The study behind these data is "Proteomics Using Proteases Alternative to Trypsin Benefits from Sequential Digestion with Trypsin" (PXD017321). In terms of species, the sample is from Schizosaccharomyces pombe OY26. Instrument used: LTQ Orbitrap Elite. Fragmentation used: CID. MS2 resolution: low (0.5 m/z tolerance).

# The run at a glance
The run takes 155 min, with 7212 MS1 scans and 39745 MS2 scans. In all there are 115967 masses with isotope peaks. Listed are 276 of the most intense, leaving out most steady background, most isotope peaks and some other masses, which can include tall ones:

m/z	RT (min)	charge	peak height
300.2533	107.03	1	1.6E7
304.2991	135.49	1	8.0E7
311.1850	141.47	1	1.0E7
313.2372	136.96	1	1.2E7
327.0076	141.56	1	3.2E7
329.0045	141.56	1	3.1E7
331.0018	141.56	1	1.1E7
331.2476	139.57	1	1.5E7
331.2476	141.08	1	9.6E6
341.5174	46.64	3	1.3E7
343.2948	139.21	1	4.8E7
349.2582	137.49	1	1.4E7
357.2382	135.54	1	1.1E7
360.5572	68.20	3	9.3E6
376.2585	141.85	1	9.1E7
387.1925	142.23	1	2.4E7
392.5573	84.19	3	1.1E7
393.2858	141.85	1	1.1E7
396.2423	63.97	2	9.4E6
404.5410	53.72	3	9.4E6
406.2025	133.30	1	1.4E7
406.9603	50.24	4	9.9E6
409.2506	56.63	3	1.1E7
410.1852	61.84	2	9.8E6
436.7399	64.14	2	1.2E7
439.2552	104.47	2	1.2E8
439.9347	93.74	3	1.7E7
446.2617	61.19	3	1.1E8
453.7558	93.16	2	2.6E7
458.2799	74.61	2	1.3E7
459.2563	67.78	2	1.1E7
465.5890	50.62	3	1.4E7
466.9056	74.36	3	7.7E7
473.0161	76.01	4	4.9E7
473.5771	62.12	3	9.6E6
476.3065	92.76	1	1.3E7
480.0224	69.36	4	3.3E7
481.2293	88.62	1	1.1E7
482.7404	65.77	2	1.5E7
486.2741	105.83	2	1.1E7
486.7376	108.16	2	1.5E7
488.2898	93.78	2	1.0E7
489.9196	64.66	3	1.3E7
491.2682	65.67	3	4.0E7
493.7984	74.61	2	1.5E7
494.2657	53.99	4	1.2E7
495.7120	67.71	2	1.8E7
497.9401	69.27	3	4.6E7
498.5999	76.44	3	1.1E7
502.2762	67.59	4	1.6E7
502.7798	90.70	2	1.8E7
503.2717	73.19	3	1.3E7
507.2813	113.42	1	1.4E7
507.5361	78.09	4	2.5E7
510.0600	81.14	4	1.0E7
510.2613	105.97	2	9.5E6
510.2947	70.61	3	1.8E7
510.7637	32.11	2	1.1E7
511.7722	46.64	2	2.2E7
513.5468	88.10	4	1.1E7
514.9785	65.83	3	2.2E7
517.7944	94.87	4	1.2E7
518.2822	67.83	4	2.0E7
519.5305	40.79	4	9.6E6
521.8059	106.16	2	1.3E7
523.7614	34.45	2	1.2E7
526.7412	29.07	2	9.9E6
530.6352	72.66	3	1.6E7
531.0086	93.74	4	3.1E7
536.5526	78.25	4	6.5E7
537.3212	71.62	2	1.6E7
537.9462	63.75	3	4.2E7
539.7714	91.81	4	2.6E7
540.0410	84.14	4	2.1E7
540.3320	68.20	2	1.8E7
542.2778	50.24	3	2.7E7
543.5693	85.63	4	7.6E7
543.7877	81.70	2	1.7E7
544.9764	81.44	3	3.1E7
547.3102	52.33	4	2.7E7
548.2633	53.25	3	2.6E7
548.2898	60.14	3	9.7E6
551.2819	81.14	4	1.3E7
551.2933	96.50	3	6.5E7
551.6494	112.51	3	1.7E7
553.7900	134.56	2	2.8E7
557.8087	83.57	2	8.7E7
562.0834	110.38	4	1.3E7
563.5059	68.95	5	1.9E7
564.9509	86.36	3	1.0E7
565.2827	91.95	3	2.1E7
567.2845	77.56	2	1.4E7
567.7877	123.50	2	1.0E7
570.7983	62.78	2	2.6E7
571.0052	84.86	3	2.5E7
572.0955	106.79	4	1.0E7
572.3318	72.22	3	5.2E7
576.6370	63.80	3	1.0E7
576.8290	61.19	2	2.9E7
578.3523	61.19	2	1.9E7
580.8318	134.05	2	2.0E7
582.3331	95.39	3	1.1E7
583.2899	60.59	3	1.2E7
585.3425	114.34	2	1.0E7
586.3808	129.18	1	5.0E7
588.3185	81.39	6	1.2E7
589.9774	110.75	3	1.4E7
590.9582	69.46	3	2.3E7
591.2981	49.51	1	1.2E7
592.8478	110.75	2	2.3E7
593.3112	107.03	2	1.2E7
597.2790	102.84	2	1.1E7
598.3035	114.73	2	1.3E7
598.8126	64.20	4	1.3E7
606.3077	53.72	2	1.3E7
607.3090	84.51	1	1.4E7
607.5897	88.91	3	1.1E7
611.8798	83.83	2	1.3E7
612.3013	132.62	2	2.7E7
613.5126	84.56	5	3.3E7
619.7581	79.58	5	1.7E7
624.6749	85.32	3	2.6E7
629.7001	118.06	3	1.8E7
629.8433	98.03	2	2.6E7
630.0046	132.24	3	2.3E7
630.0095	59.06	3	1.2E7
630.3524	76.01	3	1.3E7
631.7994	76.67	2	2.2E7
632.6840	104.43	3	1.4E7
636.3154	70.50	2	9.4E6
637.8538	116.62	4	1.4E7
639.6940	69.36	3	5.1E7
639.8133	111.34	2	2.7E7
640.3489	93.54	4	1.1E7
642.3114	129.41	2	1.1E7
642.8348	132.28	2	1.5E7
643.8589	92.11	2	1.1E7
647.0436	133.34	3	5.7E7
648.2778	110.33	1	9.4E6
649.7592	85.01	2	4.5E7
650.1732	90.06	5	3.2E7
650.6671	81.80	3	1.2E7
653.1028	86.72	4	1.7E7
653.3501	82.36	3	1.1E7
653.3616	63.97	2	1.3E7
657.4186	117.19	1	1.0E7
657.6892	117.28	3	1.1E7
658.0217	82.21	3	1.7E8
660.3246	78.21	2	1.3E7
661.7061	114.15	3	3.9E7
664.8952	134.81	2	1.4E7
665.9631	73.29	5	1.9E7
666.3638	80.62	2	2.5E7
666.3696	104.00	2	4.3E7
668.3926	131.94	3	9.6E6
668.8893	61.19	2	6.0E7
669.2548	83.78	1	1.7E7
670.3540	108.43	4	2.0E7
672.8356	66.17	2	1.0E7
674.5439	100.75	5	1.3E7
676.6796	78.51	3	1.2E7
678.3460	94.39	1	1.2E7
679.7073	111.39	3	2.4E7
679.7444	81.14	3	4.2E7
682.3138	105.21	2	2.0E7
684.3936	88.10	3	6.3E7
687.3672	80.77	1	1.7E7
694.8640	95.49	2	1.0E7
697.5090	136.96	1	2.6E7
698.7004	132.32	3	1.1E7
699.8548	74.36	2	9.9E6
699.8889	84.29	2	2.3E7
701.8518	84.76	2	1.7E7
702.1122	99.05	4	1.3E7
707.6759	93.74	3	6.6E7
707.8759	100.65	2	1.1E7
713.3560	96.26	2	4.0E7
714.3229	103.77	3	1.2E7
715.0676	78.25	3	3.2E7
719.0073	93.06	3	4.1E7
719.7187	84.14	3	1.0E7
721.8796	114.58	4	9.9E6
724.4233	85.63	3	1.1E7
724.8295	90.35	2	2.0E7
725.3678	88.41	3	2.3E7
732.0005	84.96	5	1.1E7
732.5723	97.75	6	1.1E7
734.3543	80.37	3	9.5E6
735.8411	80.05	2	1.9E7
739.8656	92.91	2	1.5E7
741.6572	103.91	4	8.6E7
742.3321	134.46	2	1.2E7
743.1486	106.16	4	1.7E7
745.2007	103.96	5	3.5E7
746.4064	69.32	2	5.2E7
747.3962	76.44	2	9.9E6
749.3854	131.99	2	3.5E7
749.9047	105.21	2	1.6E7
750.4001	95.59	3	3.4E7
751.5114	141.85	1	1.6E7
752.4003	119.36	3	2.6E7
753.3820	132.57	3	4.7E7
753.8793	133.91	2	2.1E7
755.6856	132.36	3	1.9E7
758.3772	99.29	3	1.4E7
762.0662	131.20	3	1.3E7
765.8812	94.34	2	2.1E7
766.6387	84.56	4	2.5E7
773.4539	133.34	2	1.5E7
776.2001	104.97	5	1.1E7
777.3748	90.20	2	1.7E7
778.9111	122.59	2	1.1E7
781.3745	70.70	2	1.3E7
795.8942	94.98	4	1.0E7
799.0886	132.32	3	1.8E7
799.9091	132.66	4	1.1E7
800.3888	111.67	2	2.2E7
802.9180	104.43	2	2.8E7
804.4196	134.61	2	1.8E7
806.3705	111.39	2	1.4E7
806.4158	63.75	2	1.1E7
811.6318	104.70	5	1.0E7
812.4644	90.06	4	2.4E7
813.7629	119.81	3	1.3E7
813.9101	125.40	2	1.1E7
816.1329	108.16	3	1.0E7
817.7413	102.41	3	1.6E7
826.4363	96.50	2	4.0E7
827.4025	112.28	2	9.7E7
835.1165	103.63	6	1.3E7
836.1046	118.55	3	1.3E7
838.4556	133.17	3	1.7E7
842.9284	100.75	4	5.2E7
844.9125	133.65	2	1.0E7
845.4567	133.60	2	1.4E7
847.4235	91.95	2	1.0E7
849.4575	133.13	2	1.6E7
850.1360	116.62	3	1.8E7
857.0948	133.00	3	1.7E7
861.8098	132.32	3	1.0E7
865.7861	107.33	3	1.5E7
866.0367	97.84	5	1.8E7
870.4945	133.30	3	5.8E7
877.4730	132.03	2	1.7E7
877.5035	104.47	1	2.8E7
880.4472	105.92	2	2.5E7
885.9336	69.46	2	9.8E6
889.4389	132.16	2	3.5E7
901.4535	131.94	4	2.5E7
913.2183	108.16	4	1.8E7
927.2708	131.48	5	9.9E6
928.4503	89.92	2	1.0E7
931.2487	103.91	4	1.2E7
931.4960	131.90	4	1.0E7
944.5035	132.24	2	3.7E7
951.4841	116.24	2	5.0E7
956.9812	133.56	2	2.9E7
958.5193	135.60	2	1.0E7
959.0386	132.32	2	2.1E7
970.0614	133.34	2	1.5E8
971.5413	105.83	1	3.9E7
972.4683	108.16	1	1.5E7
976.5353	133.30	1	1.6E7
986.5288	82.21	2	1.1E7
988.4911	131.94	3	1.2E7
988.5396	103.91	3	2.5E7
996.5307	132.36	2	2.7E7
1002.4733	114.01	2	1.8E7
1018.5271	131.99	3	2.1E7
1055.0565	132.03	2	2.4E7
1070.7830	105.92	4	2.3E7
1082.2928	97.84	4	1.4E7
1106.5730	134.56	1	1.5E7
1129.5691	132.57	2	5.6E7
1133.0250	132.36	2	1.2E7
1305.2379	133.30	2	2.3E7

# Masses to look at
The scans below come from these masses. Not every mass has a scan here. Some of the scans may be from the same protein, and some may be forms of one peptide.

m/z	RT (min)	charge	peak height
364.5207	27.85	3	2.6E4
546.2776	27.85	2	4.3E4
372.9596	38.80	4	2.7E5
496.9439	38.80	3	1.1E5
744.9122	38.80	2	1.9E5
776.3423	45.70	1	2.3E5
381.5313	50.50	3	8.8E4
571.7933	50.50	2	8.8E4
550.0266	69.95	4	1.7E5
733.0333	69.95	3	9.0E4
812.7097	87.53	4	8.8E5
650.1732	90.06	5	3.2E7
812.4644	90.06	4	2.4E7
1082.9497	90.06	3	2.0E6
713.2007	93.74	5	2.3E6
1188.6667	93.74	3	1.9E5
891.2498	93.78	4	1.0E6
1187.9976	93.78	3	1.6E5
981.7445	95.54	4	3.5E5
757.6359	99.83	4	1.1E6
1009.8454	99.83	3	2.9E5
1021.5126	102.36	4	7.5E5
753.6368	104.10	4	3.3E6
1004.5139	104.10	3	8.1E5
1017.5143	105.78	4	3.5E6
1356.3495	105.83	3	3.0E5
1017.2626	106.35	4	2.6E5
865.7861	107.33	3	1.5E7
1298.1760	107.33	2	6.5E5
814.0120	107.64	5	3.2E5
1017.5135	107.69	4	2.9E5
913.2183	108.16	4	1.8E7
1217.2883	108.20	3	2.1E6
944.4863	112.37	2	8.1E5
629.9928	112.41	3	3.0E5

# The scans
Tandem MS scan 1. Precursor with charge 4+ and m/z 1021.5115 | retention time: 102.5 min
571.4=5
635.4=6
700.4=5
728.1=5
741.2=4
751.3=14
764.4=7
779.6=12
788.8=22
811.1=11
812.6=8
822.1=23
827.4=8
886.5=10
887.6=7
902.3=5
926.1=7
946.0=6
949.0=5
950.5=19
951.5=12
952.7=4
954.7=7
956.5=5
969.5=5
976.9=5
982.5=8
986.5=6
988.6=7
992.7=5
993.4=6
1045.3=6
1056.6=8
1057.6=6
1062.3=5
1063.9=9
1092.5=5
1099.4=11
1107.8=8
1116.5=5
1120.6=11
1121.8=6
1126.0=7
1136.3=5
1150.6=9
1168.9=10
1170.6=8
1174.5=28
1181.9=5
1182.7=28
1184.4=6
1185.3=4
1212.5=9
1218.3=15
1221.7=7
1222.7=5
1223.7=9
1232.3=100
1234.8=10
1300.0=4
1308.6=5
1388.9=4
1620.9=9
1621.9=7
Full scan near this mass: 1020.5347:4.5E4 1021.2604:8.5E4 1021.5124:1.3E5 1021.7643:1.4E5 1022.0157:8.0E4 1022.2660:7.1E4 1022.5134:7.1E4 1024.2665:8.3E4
First choice: DSRGNPTVEVDLTTETGIHRAIVPSGASTGIWEALEM(+15.99)R picked at isotope +1
Confidence in the match: 45%
Other candidates: DSRGNPTVEVDLTTETGIHR(+0.98)AIVPSGASTGIWEALEM(+15.99)R (40%)
A deamidated peptide is hard to tell from a heavier isotope of the unmodified one.
Source protein: Enolase 1-1 (eno101, P40370)
Ions assigned for the leading candidate: [(788.8, "b22+++"), (950.5, "y7"), (951.5, "y7 M+1"), (1099.4, "y20++"), (1120.6, "y9"), (811.1, "y15++"), (1234.8, "y23++"), (1620.9, "y15"), (827.4, "b8"), (1170.6, "b11"), (1621.9, "y15 M+1"), (1221.7, "y10"), (764.4, "y6"), (1184.4, "y22++"), (1121.8, "y9 M+1"), (635.4, "y5"), (700.4, "a7"), (956.5, "b9"), (1308.6, "y11")]

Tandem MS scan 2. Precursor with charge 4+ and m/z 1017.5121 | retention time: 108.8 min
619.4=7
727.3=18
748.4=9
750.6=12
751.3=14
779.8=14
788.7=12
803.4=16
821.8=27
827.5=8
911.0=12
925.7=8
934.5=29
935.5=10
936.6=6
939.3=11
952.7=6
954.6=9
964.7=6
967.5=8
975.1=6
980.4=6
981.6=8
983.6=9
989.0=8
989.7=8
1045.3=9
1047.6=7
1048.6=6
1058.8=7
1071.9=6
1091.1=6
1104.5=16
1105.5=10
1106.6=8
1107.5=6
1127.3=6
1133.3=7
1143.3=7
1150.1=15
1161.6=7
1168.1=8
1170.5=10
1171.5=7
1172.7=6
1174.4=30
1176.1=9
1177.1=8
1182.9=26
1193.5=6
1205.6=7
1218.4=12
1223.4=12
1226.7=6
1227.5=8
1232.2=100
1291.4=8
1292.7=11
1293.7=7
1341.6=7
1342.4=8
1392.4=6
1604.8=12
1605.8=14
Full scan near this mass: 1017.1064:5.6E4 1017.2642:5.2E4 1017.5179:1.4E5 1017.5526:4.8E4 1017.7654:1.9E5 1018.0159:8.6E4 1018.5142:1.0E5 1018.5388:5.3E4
First choice: DSRGNPTVEVDLTTETGIHRAIVPSGASTGIWEALEMR picked at isotope +1
Confidence in the match: 40%
Other candidates: DSR(+0.98)GNPTVEVDLTTETGIHRAIVPSGASTGIWEALEMR (40%); DSRGN(+0.98)PTVEVDLTTETGIHRAIVPSGASTGIWEALEMR (5%)
Source protein: Enolase 1-1 (eno101, P40370)
Ions assigned for the leading candidate: [(934.5, "y7"), (821.8, "b23+++"), (727.3, "b20+++"), (1104.5, "y9"), (1150.1, "b33+++"), (1605.8, "y15 M+1"), (1604.8, "y15"), (788.7, "b22+++"), (1292.7, "y11"), (939.3, "b9-NH3"), (1170.5, "b11"), (935.5, "y7 M+1"), (1105.5, "y9 M+1"), (1176.1, "y22++"), (748.4, "y6"), (954.6, "b28+++"), (827.5, "b8"), (1291.4, "y24++"), (1293.7, "y11 M+1"), (1047.6, "y8"), (1205.6, "y10"), (1341.6, "y25++"), (619.4, "y5"), (1171.5, "b11 M+1"), (1091.1, "y20++"), (1392.4, "y26++"), (1226.7, "y23++"), (1048.6, "y8 M+1")]

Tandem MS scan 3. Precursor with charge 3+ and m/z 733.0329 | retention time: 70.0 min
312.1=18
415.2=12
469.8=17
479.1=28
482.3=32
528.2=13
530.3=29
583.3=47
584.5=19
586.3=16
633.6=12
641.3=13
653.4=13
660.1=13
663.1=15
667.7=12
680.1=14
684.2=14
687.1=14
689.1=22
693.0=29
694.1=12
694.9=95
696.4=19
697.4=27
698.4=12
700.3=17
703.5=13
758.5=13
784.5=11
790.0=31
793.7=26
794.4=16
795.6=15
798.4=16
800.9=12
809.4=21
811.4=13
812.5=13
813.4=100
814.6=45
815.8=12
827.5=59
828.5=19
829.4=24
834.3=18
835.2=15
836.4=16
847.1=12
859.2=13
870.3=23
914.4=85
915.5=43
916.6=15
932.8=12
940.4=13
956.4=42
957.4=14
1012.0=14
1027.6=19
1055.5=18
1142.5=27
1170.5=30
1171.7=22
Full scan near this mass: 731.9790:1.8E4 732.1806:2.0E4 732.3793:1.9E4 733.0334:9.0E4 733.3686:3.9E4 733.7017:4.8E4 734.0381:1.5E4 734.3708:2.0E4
First choice: DSRGNPTVEVDLTTETGIHR
Confidence in the match: 99%
Source protein: Enolase 1-1 (eno101, P40370)
Ions assigned: [(813.4, "y7"), (694.9, "y19+++"), (914.4, "y8"), (827.5, "b8"), (583.3, "y5"), (814.6, "y7 M+1"), (915.5, "y8 M+1"), (956.4, "b9"), (482.3, "y4"), (1170.5, "b11"), (693.0, "b13++"), (530.3, "b5"), (1142.5, "y10"), (1171.7, "b11 M+1"), (809.4, "b8-H2O"), (1027.6, "y9"), (828.5, "b8 M+1"), (584.5, "y5 M+1"), (312.1, "y2"), (1055.5, "b10"), (700.3, "a7"), (957.4, "b9 M+1"), (1012.0, "b19++"), (528.2, "b10++")]

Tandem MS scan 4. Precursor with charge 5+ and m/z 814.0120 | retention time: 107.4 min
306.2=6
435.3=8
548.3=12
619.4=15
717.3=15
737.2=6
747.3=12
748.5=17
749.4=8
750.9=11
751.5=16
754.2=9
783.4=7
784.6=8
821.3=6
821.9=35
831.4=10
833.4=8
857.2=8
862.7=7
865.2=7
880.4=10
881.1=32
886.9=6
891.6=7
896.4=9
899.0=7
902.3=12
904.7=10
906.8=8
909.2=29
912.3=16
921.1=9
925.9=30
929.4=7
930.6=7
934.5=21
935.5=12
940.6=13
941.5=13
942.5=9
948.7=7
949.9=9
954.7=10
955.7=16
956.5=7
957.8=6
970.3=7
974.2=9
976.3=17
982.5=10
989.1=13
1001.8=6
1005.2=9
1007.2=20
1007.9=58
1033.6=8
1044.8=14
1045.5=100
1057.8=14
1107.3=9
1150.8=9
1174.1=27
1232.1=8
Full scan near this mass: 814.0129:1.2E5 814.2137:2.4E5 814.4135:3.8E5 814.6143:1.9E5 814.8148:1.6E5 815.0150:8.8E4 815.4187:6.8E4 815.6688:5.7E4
First choice: DSRGNPTVEVDLTTETGIHRAIVPSGASTGIWEALEMR
Confidence in the match: 90%
Source protein: Enolase 1-1 (eno101, P40370)
Ions assigned: [(821.9, "b23+++"), (925.9, "b27+++"), (909.2, "y17++"), (934.5, "y7"), (748.5, "y6"), (619.4, "y5"), (548.3, "y4"), (935.5, "y7 M+1"), (750.9, "b21+++"), (954.7, "b28+++"), (1107.3, "b32+++"), (749.4, "y6 M+1"), (435.3, "y3"), (784.6, "y22+++"), (886.9, "b17++"), (306.2, "y2")]

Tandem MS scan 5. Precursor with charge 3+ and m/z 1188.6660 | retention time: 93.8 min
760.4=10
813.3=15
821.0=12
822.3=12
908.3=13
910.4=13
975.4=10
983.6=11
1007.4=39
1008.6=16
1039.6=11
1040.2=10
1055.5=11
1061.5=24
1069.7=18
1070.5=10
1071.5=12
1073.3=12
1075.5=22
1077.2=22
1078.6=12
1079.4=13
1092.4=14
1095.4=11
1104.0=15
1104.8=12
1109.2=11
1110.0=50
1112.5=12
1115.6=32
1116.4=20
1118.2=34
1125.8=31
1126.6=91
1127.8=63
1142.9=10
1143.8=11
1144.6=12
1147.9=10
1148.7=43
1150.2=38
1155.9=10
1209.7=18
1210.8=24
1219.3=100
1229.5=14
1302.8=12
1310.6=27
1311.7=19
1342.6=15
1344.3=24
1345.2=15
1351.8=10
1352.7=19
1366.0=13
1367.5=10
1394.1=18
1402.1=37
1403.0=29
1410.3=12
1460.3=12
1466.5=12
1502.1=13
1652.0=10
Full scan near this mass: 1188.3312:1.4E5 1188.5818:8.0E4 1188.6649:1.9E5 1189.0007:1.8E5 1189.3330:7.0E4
First choice: DGDKTKWGGKGVLKAVGNVNNIIAPAVVKANLDVT picked at isotope +2
Confidence in the match: 70%
Other candidates: DGDKTKWGGKGVLKAVGN(+0.98)VNNIIAPAVVKANLDVT picked at isotope +1 (10%)
A deamidated peptide is hard to tell from a heavier isotope of the unmodified one.
Source protein: Enolase 1-1 (eno101, P40370)
Ions assigned for the leading candidate: [(1126.6, "y11"), (1127.8, "y11 M+1"), (1148.7, "b34+++"), (1402.1, "b28++"), (1115.6, "b33+++"), (1310.6, "y13"), (1352.7, "b27++"), (1311.7, "y13 M+1"), (1342.6, "b13"), (1229.5, "b12"), (1302.8, "b26++"), (1112.5, "b11-H2O"), (821.0, "b16++"), (1055.5, "b10-H2O"), (760.4, "y7"), (1652.0, "y16")]

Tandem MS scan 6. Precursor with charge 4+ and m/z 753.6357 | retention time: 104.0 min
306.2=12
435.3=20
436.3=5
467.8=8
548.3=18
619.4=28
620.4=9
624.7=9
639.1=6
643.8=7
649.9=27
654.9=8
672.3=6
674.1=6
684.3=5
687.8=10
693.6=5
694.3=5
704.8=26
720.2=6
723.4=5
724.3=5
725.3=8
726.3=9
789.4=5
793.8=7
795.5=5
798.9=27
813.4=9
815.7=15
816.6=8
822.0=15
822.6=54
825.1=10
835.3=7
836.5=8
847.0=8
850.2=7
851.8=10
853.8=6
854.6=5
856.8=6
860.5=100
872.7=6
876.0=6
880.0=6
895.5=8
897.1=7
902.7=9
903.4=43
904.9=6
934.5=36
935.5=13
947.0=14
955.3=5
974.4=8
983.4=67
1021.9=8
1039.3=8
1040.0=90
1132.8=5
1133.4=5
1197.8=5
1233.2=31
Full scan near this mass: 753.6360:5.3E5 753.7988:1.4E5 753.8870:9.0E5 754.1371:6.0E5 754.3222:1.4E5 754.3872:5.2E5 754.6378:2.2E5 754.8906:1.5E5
Against scan 4, this peptide measures about 1054.51 Da lighter. Recurring here: that scan's y2, y3, y4, y5 and y7.
First choice: DLTTETGIHRAIVPSGASTGIWEALEMR
Confidence in the match: 90%
Source protein: Enolase 1-1 (eno101, P40370)
Ions assigned: [(860.5, "b17++"), (1040.0, "b21++"), (983.4, "b20++"), (822.6, "b24+++"), (934.5, "y7"), (619.4, "y5"), (435.3, "y3"), (548.3, "y4"), (935.5, "y7 M+1"), (306.2, "y2"), (825.1, "b16++"), (620.4, "y5 M+1"), (813.4, "b8-H2O"), (654.9, "b12++"), (467.8, "y7++"), (1132.8, "b22++"), (436.3, "y3 M+1")]

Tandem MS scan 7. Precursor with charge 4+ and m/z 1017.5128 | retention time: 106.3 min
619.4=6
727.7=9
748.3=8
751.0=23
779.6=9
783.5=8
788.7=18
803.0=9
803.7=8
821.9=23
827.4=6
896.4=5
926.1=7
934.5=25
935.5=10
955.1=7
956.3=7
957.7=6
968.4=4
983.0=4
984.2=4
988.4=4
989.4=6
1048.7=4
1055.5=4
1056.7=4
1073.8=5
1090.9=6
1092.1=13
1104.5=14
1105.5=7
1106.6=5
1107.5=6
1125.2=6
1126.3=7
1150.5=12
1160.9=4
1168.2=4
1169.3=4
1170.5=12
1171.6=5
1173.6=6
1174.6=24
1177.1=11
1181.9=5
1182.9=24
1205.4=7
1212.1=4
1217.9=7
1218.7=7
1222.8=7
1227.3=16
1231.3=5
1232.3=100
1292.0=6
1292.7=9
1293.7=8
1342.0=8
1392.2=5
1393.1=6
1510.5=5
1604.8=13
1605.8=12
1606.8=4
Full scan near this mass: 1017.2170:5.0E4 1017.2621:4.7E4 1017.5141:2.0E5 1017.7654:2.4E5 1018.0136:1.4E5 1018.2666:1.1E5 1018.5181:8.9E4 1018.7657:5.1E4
First choice: DSRGNPTVEVDLTTETGIHRAIVPSGASTGIWEALEMR picked at isotope +1
Confidence in the match: 60%
Other candidates: DSRGNPTVEVDLTTETGIHR(+0.98)AIVPSGASTGIWEALEMR (25%)
A deamidated peptide is hard to tell from a heavier isotope of the unmodified one.
Source protein: Enolase 1-1 (eno101, P40370)
Ions assigned for the leading candidate: [(934.5, "y7"), (751.0, "b21+++"), (788.7, "b22+++"), (1104.5, "y9"), (1604.8, "y15"), (1605.8, "y15 M+1"), (1170.5, "b11"), (935.5, "y7 M+1"), (1292.7, "y11"), (803.0, "y15++"), (748.3, "y6"), (1342.0, "y25++"), (1293.7, "y11 M+1"), (1105.5, "y9 M+1"), (956.3, "b9"), (827.4, "b8"), (619.4, "y5"), (1392.2, "y26++"), (1171.6, "b11 M+1"), (1055.5, "b10")]

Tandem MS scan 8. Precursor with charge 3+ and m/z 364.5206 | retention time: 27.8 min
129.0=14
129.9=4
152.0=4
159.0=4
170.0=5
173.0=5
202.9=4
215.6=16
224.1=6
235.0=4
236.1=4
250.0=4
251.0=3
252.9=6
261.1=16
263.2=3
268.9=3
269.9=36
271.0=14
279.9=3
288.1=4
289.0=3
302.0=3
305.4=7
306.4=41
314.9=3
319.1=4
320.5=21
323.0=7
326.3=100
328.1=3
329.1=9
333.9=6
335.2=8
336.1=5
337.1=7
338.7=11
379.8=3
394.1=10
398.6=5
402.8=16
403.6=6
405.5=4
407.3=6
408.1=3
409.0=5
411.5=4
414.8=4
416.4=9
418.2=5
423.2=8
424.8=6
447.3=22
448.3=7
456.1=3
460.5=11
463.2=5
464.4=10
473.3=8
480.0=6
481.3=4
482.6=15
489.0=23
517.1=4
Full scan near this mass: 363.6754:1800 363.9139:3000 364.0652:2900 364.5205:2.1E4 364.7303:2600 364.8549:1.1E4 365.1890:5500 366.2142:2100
First choice: DGDKTKWGGK
Confidence in the match: 99%
Source protein: Enolase 1-1 (eno101, P40370)
Ions assigned: [(326.3, "y9+++"), (489.0, "y9++"), (447.3, "y4"), (261.1, "y3"), (402.8, "y7++"), (338.7, "y6++"), (460.5, "y8++"), (464.4, "b9-H2O++"), (416.4, "b7++ or b4"), (473.3, "b9++"), (448.3, "y4 M+1")]

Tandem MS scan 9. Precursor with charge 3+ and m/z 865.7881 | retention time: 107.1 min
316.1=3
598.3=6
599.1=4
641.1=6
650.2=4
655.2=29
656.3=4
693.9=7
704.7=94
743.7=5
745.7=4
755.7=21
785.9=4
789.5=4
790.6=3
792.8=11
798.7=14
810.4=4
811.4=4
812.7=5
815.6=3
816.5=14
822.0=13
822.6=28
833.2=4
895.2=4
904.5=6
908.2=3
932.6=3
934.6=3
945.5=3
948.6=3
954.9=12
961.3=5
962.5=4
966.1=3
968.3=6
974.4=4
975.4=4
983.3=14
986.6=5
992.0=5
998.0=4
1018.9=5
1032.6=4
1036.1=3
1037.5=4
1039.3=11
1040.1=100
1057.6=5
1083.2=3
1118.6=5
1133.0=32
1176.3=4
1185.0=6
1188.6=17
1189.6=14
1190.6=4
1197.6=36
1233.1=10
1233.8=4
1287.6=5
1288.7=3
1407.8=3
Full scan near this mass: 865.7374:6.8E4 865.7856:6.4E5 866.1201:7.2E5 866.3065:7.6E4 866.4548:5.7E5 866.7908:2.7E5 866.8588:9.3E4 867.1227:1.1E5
Relative to scan 6, this peptide measures about 416.17 Da lighter. Shared peaks include scan 6's b12++, b20++, b22++ and b24+++.
First choice: DLTTETGIHRAIVPSGASTGIWEAL
Confidence in the match: 99%
Source protein: Enolase 1-1 (eno101, P40370)
Ions assigned: [(704.7, "b13++"), (1133.0, "b22++"), (655.2, "b12++"), (822.6, "b24+++"), (755.7, "b22+++"), (1188.6, "y12"), (983.3, "b20++"), (798.7, "b23+++"), (1189.6, "y12 M+1"), (954.9, "b19++"), (1039.3, "b21++"), (792.8, "b23-H2O+++ or b23-NH3+++"), (1233.1, "b24++"), (598.3, "b11++"), (1287.6, "y13"), (986.6, "y10-H2O"), (789.5, "y7"), (1288.7, "y13 M+1"), (1083.2, "y21++"), (1407.8, "b13")]

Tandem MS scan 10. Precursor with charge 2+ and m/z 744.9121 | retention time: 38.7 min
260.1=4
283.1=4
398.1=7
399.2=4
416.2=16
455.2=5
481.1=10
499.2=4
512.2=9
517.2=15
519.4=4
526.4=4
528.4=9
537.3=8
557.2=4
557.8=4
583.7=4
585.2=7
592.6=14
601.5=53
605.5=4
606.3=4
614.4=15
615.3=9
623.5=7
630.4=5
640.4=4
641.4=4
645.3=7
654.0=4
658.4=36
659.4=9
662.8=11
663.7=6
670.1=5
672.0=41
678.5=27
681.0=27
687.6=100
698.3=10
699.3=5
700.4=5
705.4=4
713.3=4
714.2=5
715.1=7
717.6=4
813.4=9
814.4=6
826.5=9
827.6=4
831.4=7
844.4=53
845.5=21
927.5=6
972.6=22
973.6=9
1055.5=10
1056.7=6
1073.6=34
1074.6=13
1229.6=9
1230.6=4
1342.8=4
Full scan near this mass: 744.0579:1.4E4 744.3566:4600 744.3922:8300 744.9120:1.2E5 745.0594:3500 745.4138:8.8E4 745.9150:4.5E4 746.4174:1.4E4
Relative to scan 8, the neutral mass is about 397.27 Da heavier. Moved by the same mass, divided by the ion's charge: that scan's b9++ to 672.0 (b13++ here), y3 to 658.4 (y7 here), y4 to 844.4 (y8 here), y9++ to 687.6 (y13++ here).
First choice: DGDKTKWGGKGVLK
Confidence in the match: 99%
Source protein: Enolase 1-1 (eno101, P40370)
Ions assigned: [(687.6, "y13++"), (601.5, "y6 or y11++"), (844.4, "y8"), (672.0, "b13++"), (658.4, "y7"), (1073.6, "y10"), (678.5, "y13-H2O++"), (972.6, "y9"), (845.5, "y8 M+1"), (416.2, "b4 or y4"), (517.2, "b5"), (592.6, "y11-H2O++"), (1074.6, "y10 M+1"), (1055.5, "b10-H2O"), (973.6, "y9 M+1"), (528.4, "y10-H2O++ or b10-H2O++"), (1229.6, "b12"), (659.4, "y7 M+1"), (813.4, "b7-H2O"), (826.5, "y8-H2O"), (537.3, "y10++ or b10++"), (645.3, "b6"), (398.1, "b4-H2O"), (831.4, "b7"), (927.5, "b9-H2O"), (640.4, "y7-H2O"), (1230.6, "b12 M+1"), (499.2, "b5-H2O"), (526.4, "y5-H2O"), (1342.8, "b13")]

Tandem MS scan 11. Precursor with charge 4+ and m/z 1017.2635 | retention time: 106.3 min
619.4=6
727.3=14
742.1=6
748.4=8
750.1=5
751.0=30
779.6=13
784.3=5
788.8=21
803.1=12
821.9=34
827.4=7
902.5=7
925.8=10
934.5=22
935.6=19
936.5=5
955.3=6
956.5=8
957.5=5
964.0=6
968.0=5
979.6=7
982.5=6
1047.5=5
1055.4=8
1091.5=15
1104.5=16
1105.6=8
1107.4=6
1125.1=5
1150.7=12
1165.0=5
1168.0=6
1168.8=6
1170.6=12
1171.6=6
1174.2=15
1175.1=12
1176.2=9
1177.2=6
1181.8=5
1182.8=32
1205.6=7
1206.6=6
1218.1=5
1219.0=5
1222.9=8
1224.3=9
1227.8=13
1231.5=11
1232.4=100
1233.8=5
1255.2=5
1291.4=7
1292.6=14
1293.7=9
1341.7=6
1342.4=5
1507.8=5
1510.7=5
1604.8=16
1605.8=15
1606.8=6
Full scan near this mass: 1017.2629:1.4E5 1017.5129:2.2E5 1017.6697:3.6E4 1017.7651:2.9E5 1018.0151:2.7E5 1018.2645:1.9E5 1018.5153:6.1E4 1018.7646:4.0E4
Same neutral mass as scan 4, in a different charge state. Shared peaks include that scan's b21+++, b23+++, b27+++, y5, y6 and y7.
First choice: DSRGNPTVEVDLTTETGIHRAIVPSGASTGIWEALEMR
Confidence in the match: 99%
Source protein: Enolase 1-1 (eno101, P40370)
Ions assigned: [(821.9, "b23+++"), (751.0, "b21+++"), (934.5, "y7"), (1604.8, "y15"), (1104.5, "y9"), (1605.8, "y15 M+1"), (1091.5, "y20++"), (727.3, "b20+++"), (1292.6, "y11"), (803.1, "y15++"), (1170.6, "b11"), (1231.5, "b23++"), (925.8, "b27+++"), (1293.7, "y11 M+1"), (1105.6, "y9 M+1"), (748.4, "y6"), (1055.4, "b10"), (956.5, "b9"), (1205.6, "y10"), (1291.4, "y24++"), (827.4, "b8"), (1341.7, "y25++"), (1206.6, "y10 M+1"), (619.4, "y5"), (1171.6, "b11 M+1"), (1507.8, "y14"), (1047.5, "y8"), (957.5, "b9 M+1")]

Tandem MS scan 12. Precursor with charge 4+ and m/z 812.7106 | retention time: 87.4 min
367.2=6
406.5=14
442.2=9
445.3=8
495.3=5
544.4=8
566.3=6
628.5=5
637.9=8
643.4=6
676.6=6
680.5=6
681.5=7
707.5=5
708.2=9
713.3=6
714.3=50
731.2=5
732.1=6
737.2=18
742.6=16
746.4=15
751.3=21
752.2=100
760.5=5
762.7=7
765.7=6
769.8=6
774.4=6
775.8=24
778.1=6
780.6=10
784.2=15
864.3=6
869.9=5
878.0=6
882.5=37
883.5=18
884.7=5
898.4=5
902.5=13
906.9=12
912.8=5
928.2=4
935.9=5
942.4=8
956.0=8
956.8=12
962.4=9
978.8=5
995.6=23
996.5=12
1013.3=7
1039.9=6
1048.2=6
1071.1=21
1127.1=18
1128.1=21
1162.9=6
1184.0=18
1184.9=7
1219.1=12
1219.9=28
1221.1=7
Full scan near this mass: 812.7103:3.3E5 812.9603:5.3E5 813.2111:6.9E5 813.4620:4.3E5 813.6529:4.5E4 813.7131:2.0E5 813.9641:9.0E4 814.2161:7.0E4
First choice: DGDKTKWGGKGVLKAVGN(+0.98)VNNIIAPAVVKANL
Confidence in the match: 30%
Other candidates: DGDKTKWGGKGVLKAVGNVN(+0.98)NIIAPAVVKANL (20%); DGDKTKWGGKGVLKAVGNVNN(+0.98)IIAPAVVKANL (15%)
Same sequence; the site is what is uncertain.
Source protein: Enolase 1-1 (eno101, P40370), if the peptide is right
Ions assigned for the leading candidate: [(752.2, "b22+++"), (714.3, "y7"), (882.5, "y9"), (995.6, "y10"), (883.5, "y9 M+1"), (1127.1, "b22++"), (1184.0, "b23++"), (406.5, "y8++"), (902.5, "b27+++"), (956.8, "b19++"), (906.9, "b18++"), (996.5, "y10 M+1"), (1219.1, "b24++"), (544.4, "y5"), (445.3, "y4"), (643.4, "y6")]

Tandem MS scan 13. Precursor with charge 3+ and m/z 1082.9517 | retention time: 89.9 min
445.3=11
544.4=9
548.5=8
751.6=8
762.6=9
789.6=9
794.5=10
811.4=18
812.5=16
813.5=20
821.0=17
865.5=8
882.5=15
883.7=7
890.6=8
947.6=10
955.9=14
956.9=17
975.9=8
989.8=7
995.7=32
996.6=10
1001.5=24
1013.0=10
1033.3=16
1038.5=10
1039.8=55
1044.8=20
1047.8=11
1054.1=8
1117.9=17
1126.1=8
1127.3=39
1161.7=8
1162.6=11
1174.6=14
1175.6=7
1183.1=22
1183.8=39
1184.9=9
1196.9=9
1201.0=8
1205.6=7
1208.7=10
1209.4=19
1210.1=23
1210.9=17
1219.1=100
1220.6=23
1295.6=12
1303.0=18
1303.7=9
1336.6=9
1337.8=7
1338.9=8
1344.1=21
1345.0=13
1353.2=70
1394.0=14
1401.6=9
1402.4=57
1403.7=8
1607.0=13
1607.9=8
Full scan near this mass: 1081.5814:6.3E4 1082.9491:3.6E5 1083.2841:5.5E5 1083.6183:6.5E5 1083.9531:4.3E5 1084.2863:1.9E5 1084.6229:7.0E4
First choice: DGDKTKWGGKGVLKAVGNVNNIIAPAVVKANL
Confidence in the match: 90%
Source protein: Enolase 1-1 (eno101, P40370)
Ions assigned: [(1219.1, "b24++"), (1039.8, "b31+++"), (995.7, "y10"), (1183.1, "b23++"), (1044.8, "y31+++"), (1303.0, "b26++"), (811.4, "y8"), (821.0, "b16++"), (882.5, "y9"), (955.9, "b19++"), (1607.0, "y16"), (445.3, "y4"), (996.6, "y10 M+1"), (1013.0, "b20++"), (1208.7, "y25++"), (794.5, "y8-NH3"), (1336.6, "y13"), (1401.6, "b28++"), (544.4, "y5"), (751.6, "b22+++"), (1607.9, "y16 M+1"), (865.5, "y9-NH3"), (1337.8, "y13 M+1"), (883.7, "y9 M+1"), (1205.6, "y12-NH3")]

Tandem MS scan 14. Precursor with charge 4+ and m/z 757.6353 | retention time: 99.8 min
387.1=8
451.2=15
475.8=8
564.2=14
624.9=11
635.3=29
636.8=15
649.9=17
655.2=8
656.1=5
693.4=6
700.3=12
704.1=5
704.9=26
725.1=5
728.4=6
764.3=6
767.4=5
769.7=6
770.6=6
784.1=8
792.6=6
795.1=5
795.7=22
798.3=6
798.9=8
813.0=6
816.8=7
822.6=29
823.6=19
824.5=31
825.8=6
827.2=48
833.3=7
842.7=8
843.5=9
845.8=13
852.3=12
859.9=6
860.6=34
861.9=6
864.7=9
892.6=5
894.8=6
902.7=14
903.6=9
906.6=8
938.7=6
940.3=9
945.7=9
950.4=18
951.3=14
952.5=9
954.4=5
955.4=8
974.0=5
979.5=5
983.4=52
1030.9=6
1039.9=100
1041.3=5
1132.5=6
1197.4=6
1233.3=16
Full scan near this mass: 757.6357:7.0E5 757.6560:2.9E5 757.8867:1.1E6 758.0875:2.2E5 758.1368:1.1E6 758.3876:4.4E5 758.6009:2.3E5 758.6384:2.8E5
Compared with scan 6, the neutral mass is about 16.00 Da heavier. Shared peaks include that scan's b20++, b21++ and b22++. Shifted by that mass: scan 6's y3 to 451.2, y4 to 564.2, y5 to 635.3, y7 to 950.4.
First choice: DLTTETGIHRAIVPSGASTGIWEALEM(+15.99)R
Confidence in the match: 99%
Source protein: Enolase 1-1 (eno101, P40370)
Ions assigned: [(1039.9, "b21++"), (983.4, "b20++"), (860.6, "y16++ or b17++"), (824.5, "b16++"), (635.3, "y5"), (950.4, "y7"), (636.8, "b19+++"), (451.2, "y3"), (564.2, "y4"), (951.3, "y7 M+1"), (700.3, "b7-H2O"), (945.7, "b19-H2O++"), (655.2, "b12++ or y11++"), (475.8, "y7++ or b9-H2O++"), (764.3, "y6"), (1132.5, "b22++"), (1197.4, "b23++")]

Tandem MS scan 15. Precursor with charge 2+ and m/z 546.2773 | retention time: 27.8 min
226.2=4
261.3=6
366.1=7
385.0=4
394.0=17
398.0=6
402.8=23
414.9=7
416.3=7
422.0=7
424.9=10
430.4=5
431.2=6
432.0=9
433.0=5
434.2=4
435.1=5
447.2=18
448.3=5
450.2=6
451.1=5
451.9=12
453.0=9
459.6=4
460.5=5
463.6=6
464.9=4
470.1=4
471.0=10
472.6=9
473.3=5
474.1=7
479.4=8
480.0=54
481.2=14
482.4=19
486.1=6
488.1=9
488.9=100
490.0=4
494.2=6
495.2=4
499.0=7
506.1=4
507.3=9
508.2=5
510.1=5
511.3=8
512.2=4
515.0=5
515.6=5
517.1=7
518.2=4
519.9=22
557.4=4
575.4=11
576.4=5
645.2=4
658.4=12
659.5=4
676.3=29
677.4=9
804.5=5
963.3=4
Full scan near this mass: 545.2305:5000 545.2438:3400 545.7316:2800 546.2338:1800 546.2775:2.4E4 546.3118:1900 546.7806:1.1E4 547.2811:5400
The same neutral mass as scan 8, at another charge and at about the same time. Recurring here: scan 8's y3, y4, y7++ and y9++.
First choice: DGDKTKWGGK
Confidence in the match: 99%
Source protein: Enolase 1-1 (eno101, P40370)
Ions assigned: [(488.9, "y9++"), (480.0, "y9-H2O++"), (676.3, "y6"), (402.8, "y7++"), (447.2, "y4"), (658.4, "y6-H2O"), (575.4, "y5"), (677.4, "y6 M+1"), (517.1, "b5"), (261.3, "y3"), (398.0, "b4-H2O"), (804.5, "y7"), (576.4, "y5 M+1"), (448.3, "y4 M+1"), (645.2, "b6")]

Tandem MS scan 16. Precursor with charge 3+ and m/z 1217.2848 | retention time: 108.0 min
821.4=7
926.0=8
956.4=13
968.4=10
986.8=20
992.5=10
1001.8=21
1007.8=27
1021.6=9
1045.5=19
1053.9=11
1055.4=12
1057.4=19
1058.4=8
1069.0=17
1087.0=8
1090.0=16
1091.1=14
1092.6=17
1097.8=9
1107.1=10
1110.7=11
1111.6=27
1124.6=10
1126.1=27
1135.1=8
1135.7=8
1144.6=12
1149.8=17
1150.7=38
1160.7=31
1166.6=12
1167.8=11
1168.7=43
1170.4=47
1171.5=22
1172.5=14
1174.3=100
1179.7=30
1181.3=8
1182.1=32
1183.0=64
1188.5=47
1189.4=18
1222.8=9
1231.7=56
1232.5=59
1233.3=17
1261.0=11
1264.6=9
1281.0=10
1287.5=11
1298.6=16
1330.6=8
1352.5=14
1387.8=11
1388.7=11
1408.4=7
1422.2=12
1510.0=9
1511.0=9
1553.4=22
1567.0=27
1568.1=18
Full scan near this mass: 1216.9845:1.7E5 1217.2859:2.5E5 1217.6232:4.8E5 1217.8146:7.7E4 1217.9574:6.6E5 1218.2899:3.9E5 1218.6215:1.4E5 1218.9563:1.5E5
Relative to scan 11, the neutral mass is about 416.19 Da lighter. Shared peaks include scan 11's b9, b10, b11 and b23++. Shifted by that mass: that scan's y15 to 1188.5 (y12 here).
First choice: DSRGNPTVEVDLTTETGIHRAIVPSGASTGIWEAL
Confidence in the match: 90%
Source protein: Enolase 1-1 (eno101, P40370)
Ions assigned: [(1231.7, "b23++"), (1170.4, "b11"), (1188.5, "y12"), (1182.1, "b22++"), (1567.0, "b31++"), (1171.5, "b11 M+1"), (1189.4, "y12 M+1"), (1090.0, "b20++"), (1298.6, "y25++"), (1352.5, "b26++"), (956.4, "b9"), (1055.4, "b10"), (1287.5, "y13"), (1387.8, "b27++")]

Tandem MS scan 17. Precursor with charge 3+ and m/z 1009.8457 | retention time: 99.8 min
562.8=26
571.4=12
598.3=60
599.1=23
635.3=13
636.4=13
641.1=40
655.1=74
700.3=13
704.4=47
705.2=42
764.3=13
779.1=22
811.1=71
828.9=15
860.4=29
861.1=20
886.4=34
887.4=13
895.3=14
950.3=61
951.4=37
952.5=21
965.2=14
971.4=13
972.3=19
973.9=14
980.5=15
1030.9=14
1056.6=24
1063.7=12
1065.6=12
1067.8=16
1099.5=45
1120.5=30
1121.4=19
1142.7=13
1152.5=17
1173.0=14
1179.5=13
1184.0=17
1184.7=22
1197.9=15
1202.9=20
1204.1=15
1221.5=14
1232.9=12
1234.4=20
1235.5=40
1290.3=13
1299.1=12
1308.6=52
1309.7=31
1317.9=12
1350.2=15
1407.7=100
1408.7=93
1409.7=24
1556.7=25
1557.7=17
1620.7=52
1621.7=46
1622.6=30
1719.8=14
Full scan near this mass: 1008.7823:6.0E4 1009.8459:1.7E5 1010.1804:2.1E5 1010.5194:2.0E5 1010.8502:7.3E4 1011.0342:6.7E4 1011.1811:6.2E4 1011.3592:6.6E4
Same neutral mass as scan 14, at another charge and at about the same time. Shared peaks include that scan's y5, y6 and y7.
First choice: DLTTETGIHRAIVPSGASTGIWEALEM(+15.99)R
Confidence in the match: 99%
Source protein: Enolase 1-1 (eno101, P40370)
Ions assigned: [(1407.7, "b13"), (1408.7, "b13 M+1"), (655.1, "b12++ or y11++"), (811.1, "y15++"), (950.3, "y7"), (598.3, "b11++"), (1620.7, "y15"), (1308.6, "b12 or y11"), (704.4, "b13++"), (1621.7, "y15 M+1"), (1099.5, "y20++"), (951.4, "y7 M+1"), (1120.5, "y9"), (860.4, "y16++ or b17++"), (562.8, "b10++"), (1121.4, "y9 M+1"), (1184.0, "y22++"), (1350.2, "y25++"), (1719.8, "b17 or y16"), (973.9, "b20-H2O++"), (1221.5, "y10"), (635.3, "y5"), (764.3, "y6"), (700.3, "b7-H2O"), (1299.1, "y24++"), (1232.9, "b24++")]

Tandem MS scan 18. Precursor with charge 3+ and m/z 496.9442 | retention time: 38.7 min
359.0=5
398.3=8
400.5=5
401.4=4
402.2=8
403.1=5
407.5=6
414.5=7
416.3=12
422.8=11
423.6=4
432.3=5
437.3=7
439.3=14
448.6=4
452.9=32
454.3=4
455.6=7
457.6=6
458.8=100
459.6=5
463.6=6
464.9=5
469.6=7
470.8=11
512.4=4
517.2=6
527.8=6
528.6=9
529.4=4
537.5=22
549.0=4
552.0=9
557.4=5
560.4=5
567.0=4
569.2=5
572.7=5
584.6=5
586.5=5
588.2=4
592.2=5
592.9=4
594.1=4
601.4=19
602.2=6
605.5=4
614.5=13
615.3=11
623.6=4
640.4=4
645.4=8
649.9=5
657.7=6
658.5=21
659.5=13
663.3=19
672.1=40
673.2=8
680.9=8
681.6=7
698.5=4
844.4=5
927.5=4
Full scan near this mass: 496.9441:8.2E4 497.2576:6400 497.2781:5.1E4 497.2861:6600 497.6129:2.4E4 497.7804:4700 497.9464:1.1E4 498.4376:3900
The same neutral mass as scan 10, in a different charge state and at about the same time. The peaks in common include that scan's b5, b6, b13++ and y7.
First choice: DGDKTKWGGKGVLK
Confidence in the match: 99%
Source protein: Enolase 1-1 (eno101, P40370)
Ions assigned: [(458.8, "y13+++"), (672.1, "b13++"), (537.5, "y10++ or b10++"), (658.5, "y7"), (601.4, "y6"), (422.8, "y8++"), (528.6, "y10-H2O++ or b10-H2O++"), (645.4, "b6"), (517.2, "b5")]

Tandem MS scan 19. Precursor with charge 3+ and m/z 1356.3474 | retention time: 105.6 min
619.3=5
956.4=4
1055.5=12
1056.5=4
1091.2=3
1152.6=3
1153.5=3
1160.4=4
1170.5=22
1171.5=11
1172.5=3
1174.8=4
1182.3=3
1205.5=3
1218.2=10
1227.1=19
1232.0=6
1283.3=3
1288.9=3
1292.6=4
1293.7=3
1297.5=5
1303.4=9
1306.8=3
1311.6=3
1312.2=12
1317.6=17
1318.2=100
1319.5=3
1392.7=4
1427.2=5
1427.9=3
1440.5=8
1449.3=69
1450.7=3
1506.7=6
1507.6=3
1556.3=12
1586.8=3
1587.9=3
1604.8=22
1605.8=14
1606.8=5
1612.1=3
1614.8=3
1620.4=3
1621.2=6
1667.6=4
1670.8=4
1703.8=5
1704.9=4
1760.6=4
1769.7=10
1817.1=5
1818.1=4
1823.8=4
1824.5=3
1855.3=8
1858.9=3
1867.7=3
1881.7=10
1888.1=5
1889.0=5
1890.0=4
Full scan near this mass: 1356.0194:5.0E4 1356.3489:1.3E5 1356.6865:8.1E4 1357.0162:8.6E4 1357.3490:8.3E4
Relative to scan 11, the neutral mass is about 1.00 Da heavier. Recurring here: scan 11's b9, b10, b11, y5, y11 and y15.
First choice: DSRGNPTVEVDLTTETGIHR(+0.98)AIVPSGASTGIWEALEMR
Confidence in the match: 80%
Source protein: Enolase 1-1 (eno101, P40370), if the peptide is right
Ions assigned: [(1318.2, "y37+++"), (1449.3, "y27++"), (1170.5, "b11"), (1604.8, "y15"), (1227.1, "y23++"), (1605.8, "y15 M+1"), (1556.3, "y29++"), (1055.5, "b10"), (1171.5, "b11 M+1"), (1218.2, "y34+++ or y23-H2O++"), (1769.7, "y33++"), (1881.7, "b36++"), (1855.3, "y35++"), (1440.5, "y27-H2O++"), (1506.7, "y28++"), (1889.0, "y18 M+1"), (1703.8, "y16"), (1888.1, "y18"), (619.3, "y5"), (1056.5, "b10 M+1"), (1292.6, "y11"), (1392.7, "y26++"), (956.4, "b9"), (1704.9, "y16 M+1"), (1614.8, "b15"), (1293.7, "y11 M+1"), (1152.6, "b11-H2O")]

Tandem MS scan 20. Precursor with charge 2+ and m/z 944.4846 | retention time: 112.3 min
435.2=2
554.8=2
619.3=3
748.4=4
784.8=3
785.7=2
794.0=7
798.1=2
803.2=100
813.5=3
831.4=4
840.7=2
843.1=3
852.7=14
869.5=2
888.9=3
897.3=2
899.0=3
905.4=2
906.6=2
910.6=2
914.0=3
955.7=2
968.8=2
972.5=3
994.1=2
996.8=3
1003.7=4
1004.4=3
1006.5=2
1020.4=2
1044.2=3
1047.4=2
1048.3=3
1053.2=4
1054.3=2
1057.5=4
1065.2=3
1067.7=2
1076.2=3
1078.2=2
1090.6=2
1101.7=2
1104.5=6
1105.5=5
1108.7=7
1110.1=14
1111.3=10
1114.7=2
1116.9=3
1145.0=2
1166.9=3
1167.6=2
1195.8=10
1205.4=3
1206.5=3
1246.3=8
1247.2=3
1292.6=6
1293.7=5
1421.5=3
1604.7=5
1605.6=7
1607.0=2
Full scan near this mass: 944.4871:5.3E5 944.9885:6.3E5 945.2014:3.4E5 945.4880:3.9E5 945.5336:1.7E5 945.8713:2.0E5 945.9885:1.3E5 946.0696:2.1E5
Compared with scan 4, the neutral mass is about 2178.07 Da lighter. The peaks in common include that scan's y3, y5 and y6.
First choice: AIVPSGASTGIWEALEMR
Confidence in the match: 99%
Source protein: Enolase 1-1 (eno101, P40370)
Ions assigned: [(803.2, "y15++"), (852.7, "y16++"), (1104.5, "y9"), (1292.6, "y11"), (1105.5, "y9 M+1"), (1293.7, "y11 M+1"), (1604.7, "y15"), (748.4, "y6"), (619.3, "y5"), (813.5, "a10"), (435.2, "y3"), (1047.4, "y8")]

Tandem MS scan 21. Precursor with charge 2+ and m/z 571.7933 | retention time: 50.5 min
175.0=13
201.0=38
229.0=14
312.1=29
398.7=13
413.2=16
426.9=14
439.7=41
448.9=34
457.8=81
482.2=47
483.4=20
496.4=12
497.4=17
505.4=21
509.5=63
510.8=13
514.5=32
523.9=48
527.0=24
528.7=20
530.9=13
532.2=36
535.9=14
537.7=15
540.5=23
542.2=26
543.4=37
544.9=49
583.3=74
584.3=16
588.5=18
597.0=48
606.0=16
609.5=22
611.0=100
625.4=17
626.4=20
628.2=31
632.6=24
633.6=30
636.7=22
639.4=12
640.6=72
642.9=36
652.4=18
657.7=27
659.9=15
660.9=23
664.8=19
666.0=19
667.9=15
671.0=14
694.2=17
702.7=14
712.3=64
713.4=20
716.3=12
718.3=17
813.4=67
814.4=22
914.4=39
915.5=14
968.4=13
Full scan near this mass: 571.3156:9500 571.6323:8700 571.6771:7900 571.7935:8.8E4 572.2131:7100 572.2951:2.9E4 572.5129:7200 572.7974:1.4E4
Relative to scan 3, this peptide measures about 1054.50 Da lighter. The peaks in common include that scan's y4, y5, y7 and y8.
First choice: DLTTETGIHR
Confidence in the match: 99%
Source protein: Enolase 1-1 (eno101, P40370)
Ions assigned: [(457.8, "y8++"), (583.3, "y5"), (813.4, "y7"), (712.3, "y6"), (482.2, "y4"), (914.4, "y8"), (201.0, "a2"), (514.5, "y9++"), (312.1, "y2 or b3-H2O"), (542.2, "b5-H2O"), (814.4, "y7 M+1"), (713.4, "y6 M+1"), (483.4, "y4 M+1"), (718.3, "b7"), (413.2, "b4-H2O"), (584.3, "y5 M+1"), (915.5, "y8 M+1"), (229.0, "b2"), (968.4, "b9"), (175.0, "y1")]

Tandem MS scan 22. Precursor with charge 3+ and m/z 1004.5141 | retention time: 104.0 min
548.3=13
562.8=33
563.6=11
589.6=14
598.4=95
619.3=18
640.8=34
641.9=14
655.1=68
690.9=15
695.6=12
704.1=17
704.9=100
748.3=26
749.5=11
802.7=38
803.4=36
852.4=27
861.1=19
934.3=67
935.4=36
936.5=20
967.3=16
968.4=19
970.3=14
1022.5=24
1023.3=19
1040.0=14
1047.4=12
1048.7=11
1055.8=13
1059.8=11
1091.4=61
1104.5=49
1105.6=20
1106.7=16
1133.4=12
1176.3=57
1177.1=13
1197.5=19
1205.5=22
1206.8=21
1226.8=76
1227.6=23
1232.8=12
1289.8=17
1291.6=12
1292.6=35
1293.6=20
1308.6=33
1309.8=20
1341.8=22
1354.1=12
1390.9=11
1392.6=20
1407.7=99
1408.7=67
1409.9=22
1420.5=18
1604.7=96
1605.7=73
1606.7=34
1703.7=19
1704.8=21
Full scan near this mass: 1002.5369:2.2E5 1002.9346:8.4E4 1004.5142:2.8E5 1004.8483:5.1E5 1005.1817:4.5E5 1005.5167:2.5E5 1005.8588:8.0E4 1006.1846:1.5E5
The same neutral mass as scan 6, in a different charge state and at about the same time. Shared peaks include scan 6's b12++, b21++, y4, y5 and y7.
First choice: DLTTETGIHRAIVPSGASTGIWEALEMR
Confidence in the match: 99%
Source protein: Enolase 1-1 (eno101, P40370)
Ions assigned: [(1407.7, "b13"), (1604.7, "y15"), (598.4, "b11++"), (1226.8, "y23++"), (1605.7, "y15 M+1"), (655.1, "b12++"), (1408.7, "b13 M+1"), (934.3, "y7"), (1091.4, "y20++"), (1176.3, "y22++"), (1104.5, "y9"), (802.7, "y15++"), (935.4, "y7 M+1"), (1292.6, "y11"), (1308.6, "b12"), (562.8, "b10++"), (852.4, "y16++"), (748.3, "y6"), (1022.5, "y19++"), (1341.8, "y25++"), (1205.5, "y10"), (1704.8, "y16 M+1"), (1309.8, "b12 M+1"), (1392.6, "y26++"), (1293.6, "y11 M+1"), (1105.6, "y9 M+1"), (1703.7, "y16"), (968.4, "b9"), (1197.5, "b23++"), (619.3, "y5"), (1420.5, "y13"), (1040.0, "b21++"), (548.3, "y4"), (1291.6, "b12-NH3 or y24++"), (1232.8, "b24++"), (1047.4, "y8"), (1354.1, "b26++"), (749.5, "y6 M+1")]

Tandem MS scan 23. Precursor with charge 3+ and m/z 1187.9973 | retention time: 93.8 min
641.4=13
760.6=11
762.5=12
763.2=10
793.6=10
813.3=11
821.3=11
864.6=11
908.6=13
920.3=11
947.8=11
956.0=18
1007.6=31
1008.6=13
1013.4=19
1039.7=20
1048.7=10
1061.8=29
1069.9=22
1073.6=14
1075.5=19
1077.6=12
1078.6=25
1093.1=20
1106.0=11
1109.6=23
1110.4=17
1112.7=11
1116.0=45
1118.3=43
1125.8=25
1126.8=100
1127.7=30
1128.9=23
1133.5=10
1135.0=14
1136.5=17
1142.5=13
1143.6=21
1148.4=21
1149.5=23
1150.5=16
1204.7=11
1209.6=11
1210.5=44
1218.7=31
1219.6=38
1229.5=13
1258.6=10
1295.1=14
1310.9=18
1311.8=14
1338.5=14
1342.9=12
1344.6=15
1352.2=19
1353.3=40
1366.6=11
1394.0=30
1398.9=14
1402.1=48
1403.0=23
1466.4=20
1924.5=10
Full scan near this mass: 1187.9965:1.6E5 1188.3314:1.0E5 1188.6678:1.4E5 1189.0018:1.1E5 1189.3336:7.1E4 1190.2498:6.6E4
Relative to scan 13, this peptide measures about 315.14 Da heavier. The peaks in common include scan 13's b16++, b19++, b20++ and b24++. Moved by the same mass, divided by the ion's charge: scan 13's y4 to 760.6 (y7 here), y10 to 1310.9 (y13 here), y25++ to 1366.6 (y28++ here).
First choice: DGDKTKWGGKGVLKAVGNVNNIIAPAVVKANLDVT
Confidence in the match: 90%
Source protein: Enolase 1-1 (eno101, P40370)
Ions assigned: [(1126.8, "b22++ or y11"), (1402.1, "b28++"), (1218.7, "b24++"), (1109.6, "y11-NH3 or b33-H2O+++"), (1013.4, "b20++"), (1352.2, "b27++"), (956.0, "b19++"), (1310.9, "y13"), (1073.6, "b10"), (1311.8, "y13 M+1"), (1229.5, "b12"), (821.3, "b16++"), (1366.6, "y28++"), (760.6, "y7")]

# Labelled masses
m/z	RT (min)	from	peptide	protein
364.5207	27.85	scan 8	DGDKTKWGGK	eno101
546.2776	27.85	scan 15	DGDKTKWGGK	eno101
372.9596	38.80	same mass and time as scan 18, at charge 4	DGDKTKWGGKGVLK	eno101
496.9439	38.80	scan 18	DGDKTKWGGKGVLK	eno101
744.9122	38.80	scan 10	DGDKTKWGGKGVLK	eno101
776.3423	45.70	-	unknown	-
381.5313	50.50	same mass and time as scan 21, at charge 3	DLTTETGIHR	eno101
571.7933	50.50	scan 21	DLTTETGIHR	eno101
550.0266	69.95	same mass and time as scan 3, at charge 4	DSRGNPTVEVDLTTETGIHR	eno101
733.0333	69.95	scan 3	DSRGNPTVEVDLTTETGIHR	eno101
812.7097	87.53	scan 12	DGDKTKWGGKGVLKAVGN(+0.98)VNNIIAPAVVKANL (only a guess)	eno101, if the peptide is right
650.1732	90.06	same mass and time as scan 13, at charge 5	DGDKTKWGGKGVLKAVGNVNNIIAPAVVKANL	eno101
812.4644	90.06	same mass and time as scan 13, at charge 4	DGDKTKWGGKGVLKAVGNVNNIIAPAVVKANL	eno101
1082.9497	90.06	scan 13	DGDKTKWGGKGVLKAVGNVNNIIAPAVVKANL	eno101
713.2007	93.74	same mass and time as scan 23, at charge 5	DGDKTKWGGKGVLKAVGNVNNIIAPAVVKANLDVT	eno101
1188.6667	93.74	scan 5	DGDKTKWGGKGVLKAVGNVNNIIAPAVVKANLDVT picked at isotope +2 (uncertain)	eno101
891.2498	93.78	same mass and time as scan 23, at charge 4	DGDKTKWGGKGVLKAVGNVNNIIAPAVVKANLDVT	eno101
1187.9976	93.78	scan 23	DGDKTKWGGKGVLKAVGNVNNIIAPAVVKANLDVT	eno101
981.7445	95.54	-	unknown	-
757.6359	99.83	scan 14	DLTTETGIHRAIVPSGASTGIWEALEM(+15.99)R	eno101
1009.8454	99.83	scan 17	DLTTETGIHRAIVPSGASTGIWEALEM(+15.99)R	eno101
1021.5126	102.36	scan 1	DSRGNPTVEVDLTTETGIHRAIVPSGASTGIWEALEM(+15.99)R picked at isotope +1 (uncertain)	eno101
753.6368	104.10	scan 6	DLTTETGIHRAIVPSGASTGIWEALEMR	eno101
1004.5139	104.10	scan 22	DLTTETGIHRAIVPSGASTGIWEALEMR	eno101
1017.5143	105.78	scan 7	DSRGNPTVEVDLTTETGIHRAIVPSGASTGIWEALEMR picked at isotope +1 (uncertain)	eno101
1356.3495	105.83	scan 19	DSRGNPTVEVDLTTETGIHR(+0.98)AIVPSGASTGIWEALEMR (uncertain)	eno101, if the peptide is right
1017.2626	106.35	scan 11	DSRGNPTVEVDLTTETGIHRAIVPSGASTGIWEALEMR	eno101
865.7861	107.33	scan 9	DLTTETGIHRAIVPSGASTGIWEAL	eno101
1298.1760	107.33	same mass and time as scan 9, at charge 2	DLTTETGIHRAIVPSGASTGIWEAL	eno101
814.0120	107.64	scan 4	DSRGNPTVEVDLTTETGIHRAIVPSGASTGIWEALEMR	eno101
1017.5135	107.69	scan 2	DSRGNPTVEVDLTTETGIHRAIVPSGASTGIWEALEMR picked at isotope +1 (modification uncertain)	eno101
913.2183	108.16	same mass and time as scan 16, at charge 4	DSRGNPTVEVDLTTETGIHRAIVPSGASTGIWEAL	eno101
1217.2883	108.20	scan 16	DSRGNPTVEVDLTTETGIHRAIVPSGASTGIWEAL	eno101
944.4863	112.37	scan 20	AIVPSGASTGIWEALEMR	eno101
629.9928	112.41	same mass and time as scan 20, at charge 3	AIVPSGASTGIWEALEMR	eno101

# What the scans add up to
- Scans 1, 2, 3, 4, 5, 6, 7, 8, 9, 10, 11, 13, 14, 15, 16, 17, 18, 20, 21, 22 and 23: 11 peptides of Enolase 1-1 (eno101, P40370). These scans cover residues 13-85 of its 439 residues. Scans 12 and 19 may belong here too.